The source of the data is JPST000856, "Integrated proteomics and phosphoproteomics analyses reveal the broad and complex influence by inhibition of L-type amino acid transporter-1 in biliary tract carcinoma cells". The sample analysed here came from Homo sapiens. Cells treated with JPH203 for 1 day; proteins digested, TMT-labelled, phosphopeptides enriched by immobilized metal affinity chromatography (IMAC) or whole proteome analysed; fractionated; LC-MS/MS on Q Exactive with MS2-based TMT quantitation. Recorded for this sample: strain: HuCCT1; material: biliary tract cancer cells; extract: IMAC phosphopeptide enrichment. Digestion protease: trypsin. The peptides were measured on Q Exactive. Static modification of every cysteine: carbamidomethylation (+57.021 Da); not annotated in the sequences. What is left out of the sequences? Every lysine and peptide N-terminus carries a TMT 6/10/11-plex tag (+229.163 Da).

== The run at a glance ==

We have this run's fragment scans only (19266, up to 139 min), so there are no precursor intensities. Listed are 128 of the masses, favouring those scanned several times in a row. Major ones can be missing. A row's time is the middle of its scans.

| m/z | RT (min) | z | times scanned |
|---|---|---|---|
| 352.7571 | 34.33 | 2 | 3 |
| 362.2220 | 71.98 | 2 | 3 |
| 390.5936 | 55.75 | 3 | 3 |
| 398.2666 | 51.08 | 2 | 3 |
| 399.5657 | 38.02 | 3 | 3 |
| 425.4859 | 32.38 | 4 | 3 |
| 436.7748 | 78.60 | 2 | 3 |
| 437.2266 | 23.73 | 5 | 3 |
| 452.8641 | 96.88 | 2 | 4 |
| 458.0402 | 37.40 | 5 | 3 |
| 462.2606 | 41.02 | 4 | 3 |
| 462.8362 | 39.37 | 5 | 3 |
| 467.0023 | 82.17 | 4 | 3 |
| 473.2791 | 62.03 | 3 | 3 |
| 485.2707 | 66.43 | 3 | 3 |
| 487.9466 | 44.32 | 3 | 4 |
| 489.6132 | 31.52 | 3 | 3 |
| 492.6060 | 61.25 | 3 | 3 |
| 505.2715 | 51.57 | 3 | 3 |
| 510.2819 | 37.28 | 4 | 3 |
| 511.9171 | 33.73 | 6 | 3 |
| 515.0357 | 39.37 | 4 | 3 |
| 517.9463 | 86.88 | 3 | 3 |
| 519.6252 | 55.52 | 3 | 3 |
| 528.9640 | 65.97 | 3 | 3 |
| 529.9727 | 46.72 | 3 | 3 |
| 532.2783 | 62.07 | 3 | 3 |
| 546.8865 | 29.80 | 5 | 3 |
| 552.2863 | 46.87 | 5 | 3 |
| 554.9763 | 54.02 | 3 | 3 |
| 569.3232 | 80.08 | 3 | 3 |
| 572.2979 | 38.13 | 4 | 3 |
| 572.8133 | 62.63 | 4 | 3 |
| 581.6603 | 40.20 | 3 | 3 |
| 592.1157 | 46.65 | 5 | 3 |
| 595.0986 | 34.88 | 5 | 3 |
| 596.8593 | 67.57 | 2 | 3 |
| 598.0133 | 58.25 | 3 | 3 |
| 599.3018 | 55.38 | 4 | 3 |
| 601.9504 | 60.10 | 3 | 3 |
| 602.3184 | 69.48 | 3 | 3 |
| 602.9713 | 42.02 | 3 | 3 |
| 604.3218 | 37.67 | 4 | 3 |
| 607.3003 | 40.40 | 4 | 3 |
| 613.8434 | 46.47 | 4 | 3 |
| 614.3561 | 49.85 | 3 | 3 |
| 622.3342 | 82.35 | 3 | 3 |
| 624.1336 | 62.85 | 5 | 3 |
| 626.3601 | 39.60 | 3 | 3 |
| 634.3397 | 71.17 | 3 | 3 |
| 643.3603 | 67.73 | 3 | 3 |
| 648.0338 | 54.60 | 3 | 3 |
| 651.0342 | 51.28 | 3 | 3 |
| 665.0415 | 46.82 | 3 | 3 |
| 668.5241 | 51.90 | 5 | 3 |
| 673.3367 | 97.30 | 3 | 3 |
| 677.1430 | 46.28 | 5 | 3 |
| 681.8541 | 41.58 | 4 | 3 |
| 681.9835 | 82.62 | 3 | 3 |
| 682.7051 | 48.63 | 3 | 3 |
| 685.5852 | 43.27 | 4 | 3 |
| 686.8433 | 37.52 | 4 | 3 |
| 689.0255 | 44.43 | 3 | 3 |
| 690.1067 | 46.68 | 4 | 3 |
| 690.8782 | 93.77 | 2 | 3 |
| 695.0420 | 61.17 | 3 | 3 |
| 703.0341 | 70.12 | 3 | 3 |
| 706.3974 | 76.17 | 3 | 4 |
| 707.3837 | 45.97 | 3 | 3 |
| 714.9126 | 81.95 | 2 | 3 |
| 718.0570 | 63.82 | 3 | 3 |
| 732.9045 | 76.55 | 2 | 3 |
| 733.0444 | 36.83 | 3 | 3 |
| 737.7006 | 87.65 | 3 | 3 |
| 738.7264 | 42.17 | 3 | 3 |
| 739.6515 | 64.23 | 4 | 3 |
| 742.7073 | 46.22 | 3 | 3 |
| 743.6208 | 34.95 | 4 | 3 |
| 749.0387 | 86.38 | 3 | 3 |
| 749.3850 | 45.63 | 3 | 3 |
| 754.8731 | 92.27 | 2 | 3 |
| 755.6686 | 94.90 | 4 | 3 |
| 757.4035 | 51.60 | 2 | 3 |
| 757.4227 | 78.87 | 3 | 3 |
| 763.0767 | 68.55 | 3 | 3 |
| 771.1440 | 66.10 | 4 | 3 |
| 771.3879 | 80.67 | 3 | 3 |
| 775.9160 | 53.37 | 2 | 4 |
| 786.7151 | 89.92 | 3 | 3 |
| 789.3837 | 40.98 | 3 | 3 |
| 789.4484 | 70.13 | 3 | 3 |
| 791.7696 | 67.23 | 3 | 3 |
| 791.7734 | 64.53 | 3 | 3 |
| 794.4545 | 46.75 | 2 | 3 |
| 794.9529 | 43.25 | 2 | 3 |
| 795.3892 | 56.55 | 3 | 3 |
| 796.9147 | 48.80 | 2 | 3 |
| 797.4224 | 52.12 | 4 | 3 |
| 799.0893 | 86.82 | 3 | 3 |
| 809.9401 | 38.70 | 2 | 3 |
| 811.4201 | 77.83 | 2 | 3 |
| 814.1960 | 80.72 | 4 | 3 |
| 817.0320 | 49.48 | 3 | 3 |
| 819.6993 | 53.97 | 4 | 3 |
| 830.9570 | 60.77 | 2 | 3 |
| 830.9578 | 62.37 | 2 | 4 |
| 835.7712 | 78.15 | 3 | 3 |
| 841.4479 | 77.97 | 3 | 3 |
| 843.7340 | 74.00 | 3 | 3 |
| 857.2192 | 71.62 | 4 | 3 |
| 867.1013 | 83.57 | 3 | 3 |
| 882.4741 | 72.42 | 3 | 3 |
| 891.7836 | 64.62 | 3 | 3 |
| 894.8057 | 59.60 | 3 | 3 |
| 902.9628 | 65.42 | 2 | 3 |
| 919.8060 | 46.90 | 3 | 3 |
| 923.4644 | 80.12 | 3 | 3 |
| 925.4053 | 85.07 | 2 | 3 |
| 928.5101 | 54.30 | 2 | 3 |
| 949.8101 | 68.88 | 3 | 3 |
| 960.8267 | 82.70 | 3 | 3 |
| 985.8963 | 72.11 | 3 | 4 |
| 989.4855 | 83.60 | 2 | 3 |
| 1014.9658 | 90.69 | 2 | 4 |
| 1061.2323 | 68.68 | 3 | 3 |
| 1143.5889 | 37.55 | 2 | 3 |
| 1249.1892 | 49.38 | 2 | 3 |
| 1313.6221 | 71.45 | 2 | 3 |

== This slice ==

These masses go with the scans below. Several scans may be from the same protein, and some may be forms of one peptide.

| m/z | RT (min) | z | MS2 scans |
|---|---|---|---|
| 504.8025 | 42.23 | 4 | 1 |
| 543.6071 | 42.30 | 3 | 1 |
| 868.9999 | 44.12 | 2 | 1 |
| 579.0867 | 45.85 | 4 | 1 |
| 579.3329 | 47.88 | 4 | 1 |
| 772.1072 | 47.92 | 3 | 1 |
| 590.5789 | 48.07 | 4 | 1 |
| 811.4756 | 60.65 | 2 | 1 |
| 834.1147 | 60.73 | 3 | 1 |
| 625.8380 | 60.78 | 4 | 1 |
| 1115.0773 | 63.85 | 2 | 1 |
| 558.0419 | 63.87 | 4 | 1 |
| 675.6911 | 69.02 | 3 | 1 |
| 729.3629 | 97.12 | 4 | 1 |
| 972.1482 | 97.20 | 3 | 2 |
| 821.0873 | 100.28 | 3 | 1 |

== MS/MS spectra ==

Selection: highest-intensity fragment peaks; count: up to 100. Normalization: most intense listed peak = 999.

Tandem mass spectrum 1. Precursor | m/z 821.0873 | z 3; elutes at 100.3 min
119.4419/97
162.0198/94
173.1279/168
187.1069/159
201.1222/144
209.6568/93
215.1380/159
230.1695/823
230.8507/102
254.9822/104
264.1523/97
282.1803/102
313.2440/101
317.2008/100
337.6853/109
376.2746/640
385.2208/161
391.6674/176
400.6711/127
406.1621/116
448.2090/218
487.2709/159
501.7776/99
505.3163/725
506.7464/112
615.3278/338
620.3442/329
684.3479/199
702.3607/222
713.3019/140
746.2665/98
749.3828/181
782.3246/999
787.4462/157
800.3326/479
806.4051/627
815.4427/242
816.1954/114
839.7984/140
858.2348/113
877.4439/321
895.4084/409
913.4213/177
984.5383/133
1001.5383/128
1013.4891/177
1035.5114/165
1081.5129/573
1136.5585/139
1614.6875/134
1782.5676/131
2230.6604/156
Interpreted peaks:
ion	m/z
y1	376.27
y2	505.32
y3	620.34
y4	749.38
y5	806.41
y6	877.44
y8	1035.51
y9	1136.56
b1	317.20
b4	713.30
b5	800.33
b6	913.42
b3-H3PO4	487.27
b4-H3PO4	615.33
b5-H3PO4	702.36
b5-H2O	782.32
b6-H3PO4	815.44
b6-H2O	895.41
b8-H3PO4	1001.54
b8-H2O	1081.51
internal SI-CO	173.13
internal VS	187.11
internal SI	201.12
internal LT	215.14
cleaved tag	230.17
Proposed sequence: ST[Phospho]SQSIVSLLTGTAGEDEK
Estimated probability: 50%
Not ruled out: STS[Phospho]QSIVSLLTGTAGEDEK (prob. 50%)
These differ only in where the modification sits.

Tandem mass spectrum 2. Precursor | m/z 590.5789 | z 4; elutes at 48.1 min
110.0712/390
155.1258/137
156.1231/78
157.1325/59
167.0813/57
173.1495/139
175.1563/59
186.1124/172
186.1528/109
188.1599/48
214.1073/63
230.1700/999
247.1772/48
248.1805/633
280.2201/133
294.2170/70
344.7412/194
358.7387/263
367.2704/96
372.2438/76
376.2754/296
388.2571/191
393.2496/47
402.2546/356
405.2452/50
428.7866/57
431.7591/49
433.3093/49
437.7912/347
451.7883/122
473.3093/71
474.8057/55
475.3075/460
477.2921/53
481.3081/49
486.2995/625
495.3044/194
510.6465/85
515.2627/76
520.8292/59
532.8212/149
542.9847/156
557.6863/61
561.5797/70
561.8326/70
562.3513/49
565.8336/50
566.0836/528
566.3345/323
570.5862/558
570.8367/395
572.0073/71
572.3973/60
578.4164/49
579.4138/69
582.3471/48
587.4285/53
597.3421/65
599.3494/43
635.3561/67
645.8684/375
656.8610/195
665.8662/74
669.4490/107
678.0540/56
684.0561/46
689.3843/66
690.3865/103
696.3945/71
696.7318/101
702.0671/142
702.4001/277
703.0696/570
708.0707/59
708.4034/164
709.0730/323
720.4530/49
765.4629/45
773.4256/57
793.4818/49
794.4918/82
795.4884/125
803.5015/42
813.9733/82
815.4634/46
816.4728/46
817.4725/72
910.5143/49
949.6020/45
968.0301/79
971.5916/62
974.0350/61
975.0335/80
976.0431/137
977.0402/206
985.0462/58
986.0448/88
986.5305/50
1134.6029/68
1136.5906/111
Interpreted peaks:
ion	m/z
y1	376.28
y2 2+	367.27
y4	949.60
y4 2+	475.31
y5 2+	532.82
y6 2+	597.34
y7 2+	645.87
b1	587.43
b1 2+	294.22
b2 2+	358.74
b3	803.50
b3 2+	402.25
b4 2+	451.79
y10-H3PO4 2+	773.43
b3-H2O 2+	393.25
b5-H3PO4	971.59
b5-H3PO4 2+	486.30
b7-H3PO4 2+	599.35
b8-H3PO4 2+	656.86
p-H3PO4 4+	566.08
cleaved tag	230.17
p-H3PO4 4+ M+1	566.33
Proposed sequence: KESVS[Phospho]PEDSEKK
Estimated probability: 99%

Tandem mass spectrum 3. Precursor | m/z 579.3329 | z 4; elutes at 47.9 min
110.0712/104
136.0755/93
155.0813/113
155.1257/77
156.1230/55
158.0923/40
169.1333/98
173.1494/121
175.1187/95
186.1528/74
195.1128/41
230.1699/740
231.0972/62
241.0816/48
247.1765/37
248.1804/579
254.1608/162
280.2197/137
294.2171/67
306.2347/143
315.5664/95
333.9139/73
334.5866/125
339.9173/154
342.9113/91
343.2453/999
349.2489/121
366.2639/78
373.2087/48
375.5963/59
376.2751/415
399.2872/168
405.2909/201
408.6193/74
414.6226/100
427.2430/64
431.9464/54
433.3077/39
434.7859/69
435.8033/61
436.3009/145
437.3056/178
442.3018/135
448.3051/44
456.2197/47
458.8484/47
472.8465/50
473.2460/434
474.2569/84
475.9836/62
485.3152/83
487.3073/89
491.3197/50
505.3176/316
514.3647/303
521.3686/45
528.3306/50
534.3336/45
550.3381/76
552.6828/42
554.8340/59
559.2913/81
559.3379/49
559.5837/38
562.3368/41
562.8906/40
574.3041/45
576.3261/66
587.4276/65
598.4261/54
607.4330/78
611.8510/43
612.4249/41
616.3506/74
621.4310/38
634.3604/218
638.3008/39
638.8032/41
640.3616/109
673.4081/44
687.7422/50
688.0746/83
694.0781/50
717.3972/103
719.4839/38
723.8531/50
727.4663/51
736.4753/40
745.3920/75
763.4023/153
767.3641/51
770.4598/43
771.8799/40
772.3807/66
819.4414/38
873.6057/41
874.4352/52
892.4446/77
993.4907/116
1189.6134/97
Interpreted peaks:
ion	m/z
y1	376.28
y2	505.32
y3	634.36
b1	587.43
b1 2+	294.22
b2 2+	472.85
b2 3+	315.57
y2-H2O	487.31
y3-H2O	616.35
y4-NH3	745.39
y5-NH3	874.44
b3-H3PO4 2+	514.36
b3-NH3 2+	554.83
b4-H3PO4 2+	562.89
b5-H3PO4 2+	612.42
b7-H3PO4 2+	727.47
cleaved tag	230.17
Proposed sequence: KKT[Phospho]PVTEQEEK at M+1
Estimated probability: 95%

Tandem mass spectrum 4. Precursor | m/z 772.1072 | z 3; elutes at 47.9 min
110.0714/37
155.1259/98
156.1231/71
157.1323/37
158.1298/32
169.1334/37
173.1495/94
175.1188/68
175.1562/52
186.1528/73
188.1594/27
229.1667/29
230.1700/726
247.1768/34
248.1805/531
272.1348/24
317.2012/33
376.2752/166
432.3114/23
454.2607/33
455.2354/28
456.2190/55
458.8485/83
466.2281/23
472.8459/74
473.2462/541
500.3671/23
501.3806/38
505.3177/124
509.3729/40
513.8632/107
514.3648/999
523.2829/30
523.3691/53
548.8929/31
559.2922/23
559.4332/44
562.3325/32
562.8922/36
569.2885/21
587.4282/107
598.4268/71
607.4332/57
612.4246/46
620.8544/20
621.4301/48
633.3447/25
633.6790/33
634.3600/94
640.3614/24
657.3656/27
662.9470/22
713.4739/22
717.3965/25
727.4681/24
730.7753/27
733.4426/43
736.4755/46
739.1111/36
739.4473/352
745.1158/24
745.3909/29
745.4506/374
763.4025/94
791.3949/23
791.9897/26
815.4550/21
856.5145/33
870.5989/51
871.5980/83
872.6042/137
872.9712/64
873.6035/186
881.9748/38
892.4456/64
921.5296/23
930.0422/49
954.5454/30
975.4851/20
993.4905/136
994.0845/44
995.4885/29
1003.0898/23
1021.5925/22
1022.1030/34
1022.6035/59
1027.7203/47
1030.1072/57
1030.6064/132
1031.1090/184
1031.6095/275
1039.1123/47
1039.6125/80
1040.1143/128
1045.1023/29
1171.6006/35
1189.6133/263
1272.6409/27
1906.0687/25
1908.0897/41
Interpreted peaks:
ion	m/z
y1	376.28
y2	505.32
y3	634.36
y4	763.40
y5	892.45
b1	587.43
b2 2+	472.85
b3 2+	523.37
b5 2+	621.43
y4-H2O	745.39
y6-H3PO4	975.49
y8-H3PO4	1171.60
y9-H3PO4	1272.64
y10-H3PO4 2+	815.46
b3-H2O	1027.72
b3-H2O 2+	514.36
b4-H2O 2+	562.89
b5-H2O 2+	612.42
b6-H3PO4 2+	662.95
b7-H3PO4 2+	727.47
b8-H3PO4 2+	791.99
b9-H3PO4 2+	856.51
a1	559.43
p-H3PO4 3+	739.45
cleaved tag	230.17
Proposed sequence: KKTPVT[Phospho]EQ[Deamidated]EEK
Estimated probability: 90%

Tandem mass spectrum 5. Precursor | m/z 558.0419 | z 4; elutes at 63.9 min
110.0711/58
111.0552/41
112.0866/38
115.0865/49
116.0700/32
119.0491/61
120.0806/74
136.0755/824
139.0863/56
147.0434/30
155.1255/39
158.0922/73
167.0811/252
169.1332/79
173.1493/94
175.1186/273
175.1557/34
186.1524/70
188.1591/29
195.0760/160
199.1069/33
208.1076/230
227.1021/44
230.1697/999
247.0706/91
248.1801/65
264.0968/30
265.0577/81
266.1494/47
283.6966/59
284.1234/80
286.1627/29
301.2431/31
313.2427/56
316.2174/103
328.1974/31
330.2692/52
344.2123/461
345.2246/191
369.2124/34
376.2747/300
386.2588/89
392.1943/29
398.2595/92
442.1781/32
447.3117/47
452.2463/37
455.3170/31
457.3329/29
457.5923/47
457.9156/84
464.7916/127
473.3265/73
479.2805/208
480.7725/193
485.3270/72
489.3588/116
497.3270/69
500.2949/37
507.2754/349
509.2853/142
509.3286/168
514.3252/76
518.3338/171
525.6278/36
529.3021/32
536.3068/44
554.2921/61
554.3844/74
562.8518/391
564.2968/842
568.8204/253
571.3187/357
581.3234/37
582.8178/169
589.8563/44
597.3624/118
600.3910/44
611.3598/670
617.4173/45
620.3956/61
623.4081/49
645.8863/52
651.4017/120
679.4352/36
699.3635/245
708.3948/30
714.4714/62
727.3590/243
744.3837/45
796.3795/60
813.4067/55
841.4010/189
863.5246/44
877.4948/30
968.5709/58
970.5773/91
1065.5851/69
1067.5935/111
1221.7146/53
Interpreted peaks:
ion	m/z
y1	175.12
y3	345.22
y5	571.32
y5 2+	286.16
y6 2+	464.79
y7 2+	514.33
y8 2+	562.85
b1	344.21
b2	507.28
b3	564.30
b4	727.36
b5	841.40
y1-NH3	158.09
y3-NH3	328.20
y5-NH3	554.29
y9-H3PO4 2+	597.36
y10-H3PO4 2+	645.89
a1	316.22
a2	479.28
a3	536.31
a4	699.36
a5	813.41
internal PEG	284.12
internal PVK	554.38
Imm-R-NH3	112.09
Imm-Y	136.08
cleaved tag	230.17
Proposed sequence: NYGYNPS[Phospho]PVKPEGLR
Estimated probability: 99%

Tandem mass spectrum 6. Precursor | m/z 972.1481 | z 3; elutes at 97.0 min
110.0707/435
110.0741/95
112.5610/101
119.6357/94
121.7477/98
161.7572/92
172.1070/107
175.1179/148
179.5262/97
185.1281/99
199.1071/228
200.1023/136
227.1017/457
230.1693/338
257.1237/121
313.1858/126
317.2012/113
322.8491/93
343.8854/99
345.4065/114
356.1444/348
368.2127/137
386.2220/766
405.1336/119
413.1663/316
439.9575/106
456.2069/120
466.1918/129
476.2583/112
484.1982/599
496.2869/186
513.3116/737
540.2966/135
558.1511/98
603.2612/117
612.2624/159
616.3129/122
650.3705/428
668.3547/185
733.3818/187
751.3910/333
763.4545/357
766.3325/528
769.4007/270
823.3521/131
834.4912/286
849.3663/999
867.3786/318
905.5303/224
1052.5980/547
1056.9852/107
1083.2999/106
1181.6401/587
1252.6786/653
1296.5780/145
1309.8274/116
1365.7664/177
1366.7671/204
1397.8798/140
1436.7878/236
Interpreted peaks:
ion	m/z
y1	175.12
y5	513.31
y6	650.37
y7	763.45
y8	834.49
y9	905.53
y10	1052.60
y11	1181.64
y12	1252.68
y13	1365.77
y14	1436.79
b1	317.20
b2	484.20
b5	766.33
b6	867.38
y5-NH3	496.29
b2-H3PO4	386.22
b2-H2O	466.19
b4-H3PO4	540.30
b5-H3PO4	668.35
b6-H3PO4	769.40
b6-H2O	849.37
a2	456.21
internal AQ-CO	172.11
internal AL	185.13
internal TP	199.11
internal AQ	200.10
internal PE	227.10
internal GAQ	257.12
internal QAL	313.19
internal PEE	356.14
internal PEEG	413.17
internal PEEGAQ	612.26
Imm-H	110.07
cleaved tag	230.17
y13 M+1	1366.77
Proposed sequence: SS[Phospho]PGQTPEEGAQALAEFAALHGPALR
Estimated probability: 98%

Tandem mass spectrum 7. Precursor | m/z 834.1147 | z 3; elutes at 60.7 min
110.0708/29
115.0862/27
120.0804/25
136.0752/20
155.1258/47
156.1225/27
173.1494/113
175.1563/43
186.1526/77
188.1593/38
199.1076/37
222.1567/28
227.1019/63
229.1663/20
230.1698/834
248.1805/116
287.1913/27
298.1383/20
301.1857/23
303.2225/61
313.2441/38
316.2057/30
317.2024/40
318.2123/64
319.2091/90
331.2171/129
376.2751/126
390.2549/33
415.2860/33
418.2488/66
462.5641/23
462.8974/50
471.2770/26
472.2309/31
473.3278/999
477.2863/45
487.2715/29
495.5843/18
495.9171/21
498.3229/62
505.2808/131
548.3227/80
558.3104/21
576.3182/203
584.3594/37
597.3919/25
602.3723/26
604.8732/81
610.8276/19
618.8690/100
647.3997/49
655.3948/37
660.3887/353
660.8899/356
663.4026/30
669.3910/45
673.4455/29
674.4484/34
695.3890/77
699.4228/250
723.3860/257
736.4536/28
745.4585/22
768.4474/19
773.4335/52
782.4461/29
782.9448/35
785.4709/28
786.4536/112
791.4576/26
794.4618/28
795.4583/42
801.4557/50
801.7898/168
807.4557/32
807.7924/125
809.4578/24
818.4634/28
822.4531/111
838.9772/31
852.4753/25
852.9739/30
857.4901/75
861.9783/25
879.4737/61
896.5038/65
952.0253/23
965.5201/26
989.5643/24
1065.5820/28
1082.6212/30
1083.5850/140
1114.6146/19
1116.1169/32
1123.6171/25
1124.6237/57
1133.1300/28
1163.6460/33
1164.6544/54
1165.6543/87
Interpreted peaks:
ion	m/z
y1	376.28
y2	473.33
y3	602.37
y4	699.42
y5	786.45
y6	857.49
y8	1083.59
b1	331.22
b2	418.25
b3	505.28
b4	576.32
b5	723.39
b6	822.45
b7	879.47
b8 2+	618.87
y3-H2O	584.36
y5-H2O	768.45
y8-H2O	1065.58
b3-H2O	487.27
b4-H2O	558.31
b9-H3PO4 2+	660.39
b11-H3PO4 2+	773.43
b13-H3PO4 2+	852.48
b15-H3PO4 2+	965.52
a1	303.22
a2	390.25
a3	477.29
a4	548.32
a5	695.39
a6	794.46
p-H3PO4 3+	801.46
internal PE-CO	199.11
internal PE	227.10
internal PEA	298.14
internal GK	415.29
Imm-F	120.08
cleaved tag	230.17
b9-H3PO4 2+ M+1	660.89
b13-H3PO4 2+ M+1	852.97
Proposed sequence: TSSAFVGKT[Phospho]PEASPEPK
Estimated probability: 99%

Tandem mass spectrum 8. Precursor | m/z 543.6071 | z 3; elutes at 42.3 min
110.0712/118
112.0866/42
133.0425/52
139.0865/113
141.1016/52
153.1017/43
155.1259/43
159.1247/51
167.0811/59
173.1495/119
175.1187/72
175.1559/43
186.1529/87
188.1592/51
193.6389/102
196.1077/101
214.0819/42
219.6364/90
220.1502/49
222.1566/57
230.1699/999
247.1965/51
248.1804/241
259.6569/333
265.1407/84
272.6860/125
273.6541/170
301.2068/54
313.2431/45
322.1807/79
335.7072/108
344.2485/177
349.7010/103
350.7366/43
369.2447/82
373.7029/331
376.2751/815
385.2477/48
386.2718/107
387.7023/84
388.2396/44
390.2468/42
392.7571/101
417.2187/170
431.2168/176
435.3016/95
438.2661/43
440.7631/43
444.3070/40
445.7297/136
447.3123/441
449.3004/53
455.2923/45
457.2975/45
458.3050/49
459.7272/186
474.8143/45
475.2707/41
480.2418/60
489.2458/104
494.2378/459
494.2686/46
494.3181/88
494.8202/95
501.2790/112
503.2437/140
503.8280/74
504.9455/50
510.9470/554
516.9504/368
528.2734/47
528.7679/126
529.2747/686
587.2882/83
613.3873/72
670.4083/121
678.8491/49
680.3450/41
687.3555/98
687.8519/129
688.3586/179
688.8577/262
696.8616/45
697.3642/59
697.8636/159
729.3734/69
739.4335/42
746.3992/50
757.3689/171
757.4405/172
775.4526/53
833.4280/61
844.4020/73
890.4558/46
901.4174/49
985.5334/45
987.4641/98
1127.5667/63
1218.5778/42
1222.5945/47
Interpreted peaks:
ion	m/z
y1	376.28
y2	447.31
y3 2+	272.69
b1	386.27
b1 2+	193.64
b2 2+	273.65
b3 2+	322.18
b4 2+	387.70
b5 2+	431.22
b6 2+	459.73
y4-H3PO4	613.39
y5-H3PO4	670.41
y5-H3PO4 2+	335.71
y6-H3PO4	757.44
y8-H3PO4	985.53
b2-NH3	529.27
b2-NH3 2+	265.14
b4-NH3	757.37
b5-NH3	844.40
b6-NH3	901.42
b7-H3PO4	987.46
b7-H3PO4 2+	494.24
p-H3PO4 3+	510.95
Imm-R-NH3	112.09
Imm-C(cam)	133.04
cleaved tag	230.17
Proposed sequence: RCPMSGS[Phospho]PAK
Estimated probability: 99%

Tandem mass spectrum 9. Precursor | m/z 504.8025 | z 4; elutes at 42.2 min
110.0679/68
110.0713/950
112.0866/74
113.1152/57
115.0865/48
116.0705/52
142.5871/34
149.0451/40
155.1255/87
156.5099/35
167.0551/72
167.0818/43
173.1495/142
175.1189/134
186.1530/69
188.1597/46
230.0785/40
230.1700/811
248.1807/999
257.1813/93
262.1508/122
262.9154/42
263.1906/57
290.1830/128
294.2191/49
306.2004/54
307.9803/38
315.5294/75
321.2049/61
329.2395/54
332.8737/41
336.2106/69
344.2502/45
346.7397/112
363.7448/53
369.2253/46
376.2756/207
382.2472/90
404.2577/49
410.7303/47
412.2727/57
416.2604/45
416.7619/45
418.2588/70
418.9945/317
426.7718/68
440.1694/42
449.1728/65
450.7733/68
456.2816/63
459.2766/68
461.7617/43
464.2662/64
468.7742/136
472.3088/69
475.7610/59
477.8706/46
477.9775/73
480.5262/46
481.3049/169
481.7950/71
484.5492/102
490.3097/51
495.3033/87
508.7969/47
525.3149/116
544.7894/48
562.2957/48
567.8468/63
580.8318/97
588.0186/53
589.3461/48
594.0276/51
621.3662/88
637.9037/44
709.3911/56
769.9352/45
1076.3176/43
Interpreted peaks: no ion series assigned
Proposed sequence: no peptide assigned

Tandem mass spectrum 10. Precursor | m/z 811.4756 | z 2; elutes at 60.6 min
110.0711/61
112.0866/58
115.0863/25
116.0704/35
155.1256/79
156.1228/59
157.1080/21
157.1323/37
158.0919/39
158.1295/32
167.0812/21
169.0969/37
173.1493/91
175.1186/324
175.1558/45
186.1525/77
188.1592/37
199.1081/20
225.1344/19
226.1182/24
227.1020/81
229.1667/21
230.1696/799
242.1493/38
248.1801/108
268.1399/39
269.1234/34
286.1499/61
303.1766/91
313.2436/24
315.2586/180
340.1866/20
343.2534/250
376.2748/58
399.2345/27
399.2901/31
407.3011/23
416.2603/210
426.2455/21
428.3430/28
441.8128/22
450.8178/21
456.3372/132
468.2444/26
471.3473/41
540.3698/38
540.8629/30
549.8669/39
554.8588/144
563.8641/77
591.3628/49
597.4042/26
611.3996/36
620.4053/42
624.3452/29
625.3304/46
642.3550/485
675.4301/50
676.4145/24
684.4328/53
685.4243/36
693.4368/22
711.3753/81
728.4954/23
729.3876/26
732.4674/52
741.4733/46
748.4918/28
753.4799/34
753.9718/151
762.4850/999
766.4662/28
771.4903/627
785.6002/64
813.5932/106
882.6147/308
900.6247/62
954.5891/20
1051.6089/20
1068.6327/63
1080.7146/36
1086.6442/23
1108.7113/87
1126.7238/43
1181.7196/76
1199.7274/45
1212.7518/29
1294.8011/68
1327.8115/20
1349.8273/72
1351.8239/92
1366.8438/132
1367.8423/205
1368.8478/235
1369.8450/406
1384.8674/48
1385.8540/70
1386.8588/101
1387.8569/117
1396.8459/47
Interpreted peaks:
ion	m/z
y1	175.12
y2	303.18
y3	416.26
y5	642.36
b1	343.25
b2	456.34
b3	813.59
y1-H2O	157.11
y1-NH3	158.09
y2-NH3	286.15
y3-NH3	399.23
y5-H2O	624.35
y5-NH3	625.33
y6-H3PO4	711.38
y7-H3PO4	1068.63
y8-H3PO4	1181.72
y8-H3PO4 2+	591.36
b4-H3PO4	882.61
b4-H3PO4 2+	441.81
b6-H3PO4	1108.71
b6-H3PO4 2+	554.86
b7-H3PO4 2+	611.40
b8-H3PO4 2+	675.43
a1	315.26
a2	428.34
a3	785.60
p-H3PO4 2+	762.49
internal PE-CO	199.11
internal PE	227.10
internal IQ	242.15
internal PEI	340.19
internal PEIQ	468.24
internal LK	471.35
Imm-R-NH3	112.09
cleaved tag	230.17
Proposed sequence: ILKS[Phospho]PEIQR
Estimated probability: 99%

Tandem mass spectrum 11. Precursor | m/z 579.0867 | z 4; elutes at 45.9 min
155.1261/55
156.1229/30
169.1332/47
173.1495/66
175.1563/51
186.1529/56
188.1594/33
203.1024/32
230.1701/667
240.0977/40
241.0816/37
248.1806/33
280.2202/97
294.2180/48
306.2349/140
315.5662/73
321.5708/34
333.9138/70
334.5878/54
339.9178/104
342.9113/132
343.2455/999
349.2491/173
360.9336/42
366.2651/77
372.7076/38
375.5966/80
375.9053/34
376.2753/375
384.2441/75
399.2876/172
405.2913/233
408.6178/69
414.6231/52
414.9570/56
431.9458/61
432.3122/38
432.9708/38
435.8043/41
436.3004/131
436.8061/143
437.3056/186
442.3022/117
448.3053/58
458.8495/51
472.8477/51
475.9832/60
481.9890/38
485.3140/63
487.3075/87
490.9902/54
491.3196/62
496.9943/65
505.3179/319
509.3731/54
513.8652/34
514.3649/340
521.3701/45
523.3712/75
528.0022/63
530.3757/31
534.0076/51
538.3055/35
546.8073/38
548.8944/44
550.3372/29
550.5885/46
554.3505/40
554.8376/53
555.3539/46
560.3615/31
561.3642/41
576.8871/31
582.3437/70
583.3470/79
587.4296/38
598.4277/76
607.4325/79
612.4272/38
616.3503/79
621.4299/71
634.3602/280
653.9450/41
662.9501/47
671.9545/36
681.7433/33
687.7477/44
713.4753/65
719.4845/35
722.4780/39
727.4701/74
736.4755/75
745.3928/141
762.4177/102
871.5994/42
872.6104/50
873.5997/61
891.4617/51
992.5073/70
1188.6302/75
Compared with scan 4, the neutral mass is about 0.98 Da lighter. Shared peaks include scan 4's b1, b2 2+, y1, y2 and y3. Shifted by that mass: scan 4's y4 to 762.42, y5 to 891.46.
Interpreted peaks:
ion	m/z
y1	376.28
y2	505.32
y3	634.36
y4	762.42
y5	891.46
y6	992.51
y8	1188.63
b1	587.43
b1 2+	294.22
b2 2+	472.85
b2 3+	315.57
b3 3+	375.91
y2-H2O	487.31
y3-H2O	616.35
y4-NH3	745.39
y4-H2O 2+	372.71
b3-H3PO4 2+	514.36
b3-H2O 2+	554.35
b3-NH3 2+	554.84
b5-H3PO4 2+	612.43
b6-H3PO4 2+	662.95
b7-H3PO4 2+	727.47
cleaved tag	230.17
Proposed sequence: KKT[Phospho]PVTEQEEK
Estimated probability: 99%

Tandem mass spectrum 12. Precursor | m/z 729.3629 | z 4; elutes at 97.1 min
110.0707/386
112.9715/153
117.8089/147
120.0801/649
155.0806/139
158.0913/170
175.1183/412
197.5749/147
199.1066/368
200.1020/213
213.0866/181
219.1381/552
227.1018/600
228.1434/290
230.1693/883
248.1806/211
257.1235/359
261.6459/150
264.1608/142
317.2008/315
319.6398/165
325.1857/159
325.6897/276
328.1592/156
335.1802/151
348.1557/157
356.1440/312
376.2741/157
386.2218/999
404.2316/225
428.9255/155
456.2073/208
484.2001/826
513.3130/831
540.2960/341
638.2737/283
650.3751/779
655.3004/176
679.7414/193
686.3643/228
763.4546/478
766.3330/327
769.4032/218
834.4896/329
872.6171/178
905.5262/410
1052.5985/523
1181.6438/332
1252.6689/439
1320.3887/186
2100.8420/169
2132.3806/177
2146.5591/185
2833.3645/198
The same neutral mass as scan 6, in a different charge state and at about the same time. Shared peaks include scan 6's y5, y6, y7, y8, y9, y10, y11 and y12.
Interpreted peaks:
ion	m/z
y1	175.12
y5	513.31
y6	650.38
y6 2+	325.69
y7	763.45
y8	834.49
y9	905.53
y10	1052.60
y11	1181.64
y12	1252.67
b1	317.20
b2	484.20
b4	638.27
b5	766.33
y1-NH3	158.09
b2-H3PO4	386.22
b4-H3PO4	540.30
b6-H3PO4	769.40
a2	456.21
internal PG	155.08
internal TP	199.11
internal AQ	200.10
internal PE	227.10
internal GAQ	257.12
internal GAQA	328.16
internal AEF	348.16
internal PEE	356.14
Imm-H	110.07
Imm-F	120.08
cleaved tag	230.17
Proposed sequence: SS[Phospho]PGQTPEEGAQALAEFAALHGPALR
Estimated probability: 98%

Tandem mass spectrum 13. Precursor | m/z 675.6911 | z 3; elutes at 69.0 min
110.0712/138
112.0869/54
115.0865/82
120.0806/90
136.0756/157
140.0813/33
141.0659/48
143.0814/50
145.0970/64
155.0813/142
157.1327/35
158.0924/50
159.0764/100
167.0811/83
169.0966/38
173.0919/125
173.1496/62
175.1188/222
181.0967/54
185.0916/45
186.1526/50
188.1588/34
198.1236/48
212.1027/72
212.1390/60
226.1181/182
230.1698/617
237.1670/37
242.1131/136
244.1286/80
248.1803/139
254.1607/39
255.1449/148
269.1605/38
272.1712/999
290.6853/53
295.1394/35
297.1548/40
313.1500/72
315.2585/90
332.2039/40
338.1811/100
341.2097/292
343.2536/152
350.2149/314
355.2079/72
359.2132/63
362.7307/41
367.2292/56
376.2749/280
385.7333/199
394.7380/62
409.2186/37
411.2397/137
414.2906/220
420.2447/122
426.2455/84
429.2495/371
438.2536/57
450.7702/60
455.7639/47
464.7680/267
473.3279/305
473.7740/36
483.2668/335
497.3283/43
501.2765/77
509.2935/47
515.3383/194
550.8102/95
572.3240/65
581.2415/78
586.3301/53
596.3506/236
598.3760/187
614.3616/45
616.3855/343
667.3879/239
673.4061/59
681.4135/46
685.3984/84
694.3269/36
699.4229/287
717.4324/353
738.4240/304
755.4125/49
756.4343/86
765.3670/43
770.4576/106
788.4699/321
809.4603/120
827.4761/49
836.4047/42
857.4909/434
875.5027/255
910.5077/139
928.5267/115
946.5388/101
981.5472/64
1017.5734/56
Interpreted peaks:
ion	m/z
y1	175.12
y2	272.17
y5	581.24
y6	694.33
y7	765.37
y8	836.40
b1	343.25
b2	414.29
b3	515.34
b4	616.39
b5	717.43
b6	788.47
b7	875.50
b8	946.54
b9	1017.57
y1-NH3	158.09
y2-H2O	254.16
y2-NH3	255.14
y3-H3PO4	355.21
y4-H3PO4	426.25
y5-H3PO4	483.27
y6-H3PO4	596.35
y7-H3PO4	667.39
y8-H3PO4	738.42
y9-H3PO4	809.46
y10-H3PO4	910.51
y11-H3PO4	981.55
b3-H2O	497.33
b4-H2O	598.38
b5-H2O	699.42
b6-H2O	770.46
b7-H2O	857.49
b8-H2O	928.53
a1	315.26
internal AA-CO	115.09
internal AS-H2O	141.07
internal AA	143.08
internal AT-CO	145.10
internal AT-H2O	155.08
internal AS	159.08
internal AT	173.09
internal AAT-H2O	226.12
internal AAT	244.13
Imm-R-NH3	112.09
cleaved tag	230.17
Proposed sequence: IATTTASAATAAAIGAT[Phospho]PR
Estimated probability: 99%

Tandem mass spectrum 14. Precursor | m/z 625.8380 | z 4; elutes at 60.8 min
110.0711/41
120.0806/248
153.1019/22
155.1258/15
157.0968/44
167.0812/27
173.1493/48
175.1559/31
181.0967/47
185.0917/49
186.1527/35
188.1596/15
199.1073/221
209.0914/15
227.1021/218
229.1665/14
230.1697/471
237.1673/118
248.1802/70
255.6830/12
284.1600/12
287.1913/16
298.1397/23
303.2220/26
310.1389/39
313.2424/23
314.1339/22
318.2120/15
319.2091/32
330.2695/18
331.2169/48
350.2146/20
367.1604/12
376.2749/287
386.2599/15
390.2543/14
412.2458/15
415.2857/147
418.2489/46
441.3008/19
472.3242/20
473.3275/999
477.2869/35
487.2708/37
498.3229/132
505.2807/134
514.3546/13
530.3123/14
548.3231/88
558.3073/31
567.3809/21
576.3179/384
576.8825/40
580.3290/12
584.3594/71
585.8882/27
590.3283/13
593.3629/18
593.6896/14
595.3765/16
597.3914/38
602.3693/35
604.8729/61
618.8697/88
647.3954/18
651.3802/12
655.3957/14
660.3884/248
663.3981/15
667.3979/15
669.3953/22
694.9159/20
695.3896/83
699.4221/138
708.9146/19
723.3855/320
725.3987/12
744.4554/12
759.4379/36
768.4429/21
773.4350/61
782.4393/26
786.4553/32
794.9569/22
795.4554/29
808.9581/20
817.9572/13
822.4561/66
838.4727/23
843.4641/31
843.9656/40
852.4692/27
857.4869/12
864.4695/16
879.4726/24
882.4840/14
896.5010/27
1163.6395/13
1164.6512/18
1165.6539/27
Same neutral mass as scan 7, at another charge and at about the same time. Shared peaks include scan 7's b7, b8 2+, y1, y2, y3, y4, y5 and y6.
Interpreted peaks:
ion	m/z
y1	376.27
y2	473.33
y2 2+	237.17
y3	602.37
y4	699.42
y4 2+	350.21
y5	786.46
y6	857.49
b1	331.22
b2	418.25
b3	505.28
b4	576.32
b5	723.39
b6	822.46
b7	879.47
b8 2+	618.87
y3-H2O	584.36
y5-H2O	768.44
b3-H2O	487.27
b4-H2O	558.31
b9-H3PO4 2+	660.39
b10-H3PO4 2+	708.91
b11-H3PO4 2+	773.44
b12-H3PO4 2+	808.96
b13-H3PO4 2+	852.47
a1	303.22
a2	390.25
a3	477.29
a4	548.32
a5	695.39
internal VG	157.10
internal SP-H2O	167.08
internal SP	185.09
internal PE-CO	199.11
internal PE-H2O	209.09
internal PE	227.10
internal PEA	298.14
internal SPE	314.13
internal GK	415.29
internal VGK	514.35
Imm-F	120.08
cleaved tag	230.17
Proposed sequence: TSSAFVGKT[Phospho]PEASPEPK
Estimated probability: 99%

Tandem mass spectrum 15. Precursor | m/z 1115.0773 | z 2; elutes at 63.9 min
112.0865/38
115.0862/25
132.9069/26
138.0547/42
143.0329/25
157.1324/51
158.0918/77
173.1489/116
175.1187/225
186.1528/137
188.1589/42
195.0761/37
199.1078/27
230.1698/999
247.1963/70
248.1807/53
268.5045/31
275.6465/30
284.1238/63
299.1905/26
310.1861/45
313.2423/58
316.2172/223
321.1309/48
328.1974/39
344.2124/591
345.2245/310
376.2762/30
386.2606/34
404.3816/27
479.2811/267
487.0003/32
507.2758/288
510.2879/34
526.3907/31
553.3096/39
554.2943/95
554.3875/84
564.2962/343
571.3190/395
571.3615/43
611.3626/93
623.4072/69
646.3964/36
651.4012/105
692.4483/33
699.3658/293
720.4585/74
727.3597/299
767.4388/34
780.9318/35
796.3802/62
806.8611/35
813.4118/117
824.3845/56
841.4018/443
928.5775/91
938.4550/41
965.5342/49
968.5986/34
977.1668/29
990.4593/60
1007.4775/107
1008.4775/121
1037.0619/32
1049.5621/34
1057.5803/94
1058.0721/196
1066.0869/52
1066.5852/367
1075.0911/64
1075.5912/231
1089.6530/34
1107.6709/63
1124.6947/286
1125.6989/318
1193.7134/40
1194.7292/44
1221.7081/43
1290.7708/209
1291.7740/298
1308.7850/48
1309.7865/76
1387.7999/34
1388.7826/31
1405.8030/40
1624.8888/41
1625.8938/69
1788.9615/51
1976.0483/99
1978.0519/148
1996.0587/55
The same neutral mass as scan 5, at another charge and at about the same time. Shared peaks include scan 5's b1, b2, b3, b4, b5, y1, y3 and y5.
Interpreted peaks:
ion	m/z
y1	175.12
y3	345.22
y5	571.32
y6	928.58
y8	1124.69
b1	344.21
b2	507.28
b3	564.30
b4	727.36
b5	841.40
b6	938.46
y1-NH3	158.09
y3-NH3	328.20
y5-H2O	553.31
y5-NH3	554.29
y8-NH3	1107.67
y9-H3PO4	1193.71
y10-H3PO4	1290.77
y13-H3PO4	1624.89
b7-H3PO4	1007.48
b10-H3PO4 2+	780.93
a1	316.22
a2	479.28
a4	699.37
a5	813.41
p-H3PO4 2+	1066.09
internal PEG	284.12
internal PVK	554.39
Imm-R-NH3	112.09
cleaved tag	230.17
b7-H3PO4 M+1	1008.48
y8 M+1	1125.70
y10-H3PO4 M+1	1291.77
y13-H3PO4 M+1	1625.89
Proposed sequence: NYGYNPS[Phospho]PVKPEGLR
Estimated probability: 99%

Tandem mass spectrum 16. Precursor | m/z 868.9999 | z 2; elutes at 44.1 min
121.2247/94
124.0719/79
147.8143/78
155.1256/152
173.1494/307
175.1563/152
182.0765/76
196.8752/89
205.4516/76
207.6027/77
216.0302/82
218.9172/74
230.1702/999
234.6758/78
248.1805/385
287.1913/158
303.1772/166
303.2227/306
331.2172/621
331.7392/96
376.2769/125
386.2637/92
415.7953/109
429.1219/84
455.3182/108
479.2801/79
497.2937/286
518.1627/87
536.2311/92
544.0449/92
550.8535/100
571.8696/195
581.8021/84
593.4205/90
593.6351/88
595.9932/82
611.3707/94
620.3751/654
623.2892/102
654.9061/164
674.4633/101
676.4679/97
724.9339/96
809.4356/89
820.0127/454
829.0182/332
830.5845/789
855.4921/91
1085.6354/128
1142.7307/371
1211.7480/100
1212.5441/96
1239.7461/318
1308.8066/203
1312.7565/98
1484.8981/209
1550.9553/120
Interpreted peaks:
ion	m/z
y1	376.28
y3	830.58
y6	1142.73
y6 2+	571.87
b1	331.22
y7-H3PO4	1211.75
y8-H3PO4	1308.81
y8-H3PO4 2+	654.91
b3-H3PO4	497.29
b6-H3PO4	809.44
a1	303.22
p-H3PO4 2+	820.01
cleaved tag	230.17
Proposed sequence: TPS[Phospho]PSQPKK
Estimated probability: 99%

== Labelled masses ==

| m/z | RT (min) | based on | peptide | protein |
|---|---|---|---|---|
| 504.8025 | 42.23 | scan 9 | unlabelled | - |
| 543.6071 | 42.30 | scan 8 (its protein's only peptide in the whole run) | RCPMSGS[Phospho]PAK | MAP4K3 (rests on one peptide) |
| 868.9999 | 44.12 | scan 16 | TPS[Phospho]PSQPKK | PDS5B |
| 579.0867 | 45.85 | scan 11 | KKT[Phospho]PVTEQEEK | PDS5B |
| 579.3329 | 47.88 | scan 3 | KKT[Phospho]PVTEQEEK at M+1 | PDS5B |
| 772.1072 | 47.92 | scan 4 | KKTPVT[Phospho]EQ[Deamidated]EEK | PDS5B |
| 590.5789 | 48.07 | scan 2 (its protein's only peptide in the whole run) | KESVS[Phospho]PEDSEKK | RFC1 (rests on one peptide) |
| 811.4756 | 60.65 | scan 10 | ILKS[Phospho]PEIQR | RPL4 |
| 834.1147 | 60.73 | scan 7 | TSSAFVGKT[Phospho]PEASPEPK | PSMD1 |
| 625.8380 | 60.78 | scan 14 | TSSAFVGKT[Phospho]PEASPEPK | PSMD1 |
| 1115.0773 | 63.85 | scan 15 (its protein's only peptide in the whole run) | NYGYNPS[Phospho]PVKPEGLR | SETDB1 (rests on one peptide) |
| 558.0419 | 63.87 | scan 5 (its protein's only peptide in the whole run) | NYGYNPS[Phospho]PVKPEGLR | SETDB1 (rests on one peptide) |
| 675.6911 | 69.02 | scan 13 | IATTTASAATAAAIGAT[Phospho]PR | NUMA1 |
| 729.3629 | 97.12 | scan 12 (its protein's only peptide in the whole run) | SS[Phospho]PGQTPEEGAQALAEFAALHGPALR | TTLL12 (rests on one peptide) |
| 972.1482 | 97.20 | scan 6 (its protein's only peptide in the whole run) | SS[Phospho]PGQTPEEGAQALAEFAALHGPALR | TTLL12 (rests on one peptide) |
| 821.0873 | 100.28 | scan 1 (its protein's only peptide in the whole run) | ST[Phospho]SQSIVSLLTGTAGEDEK (site uncertain) | USP43 (rests on one peptide) |

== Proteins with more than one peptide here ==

- Scans 3, 4, 11 and 16: 2 peptides of Sister chromatid cohesion protein PDS5 homolog B (PDS5B, Q9NTI5). These scans cover residues 1218-1228 and 1381-1389 of its 1447 residues.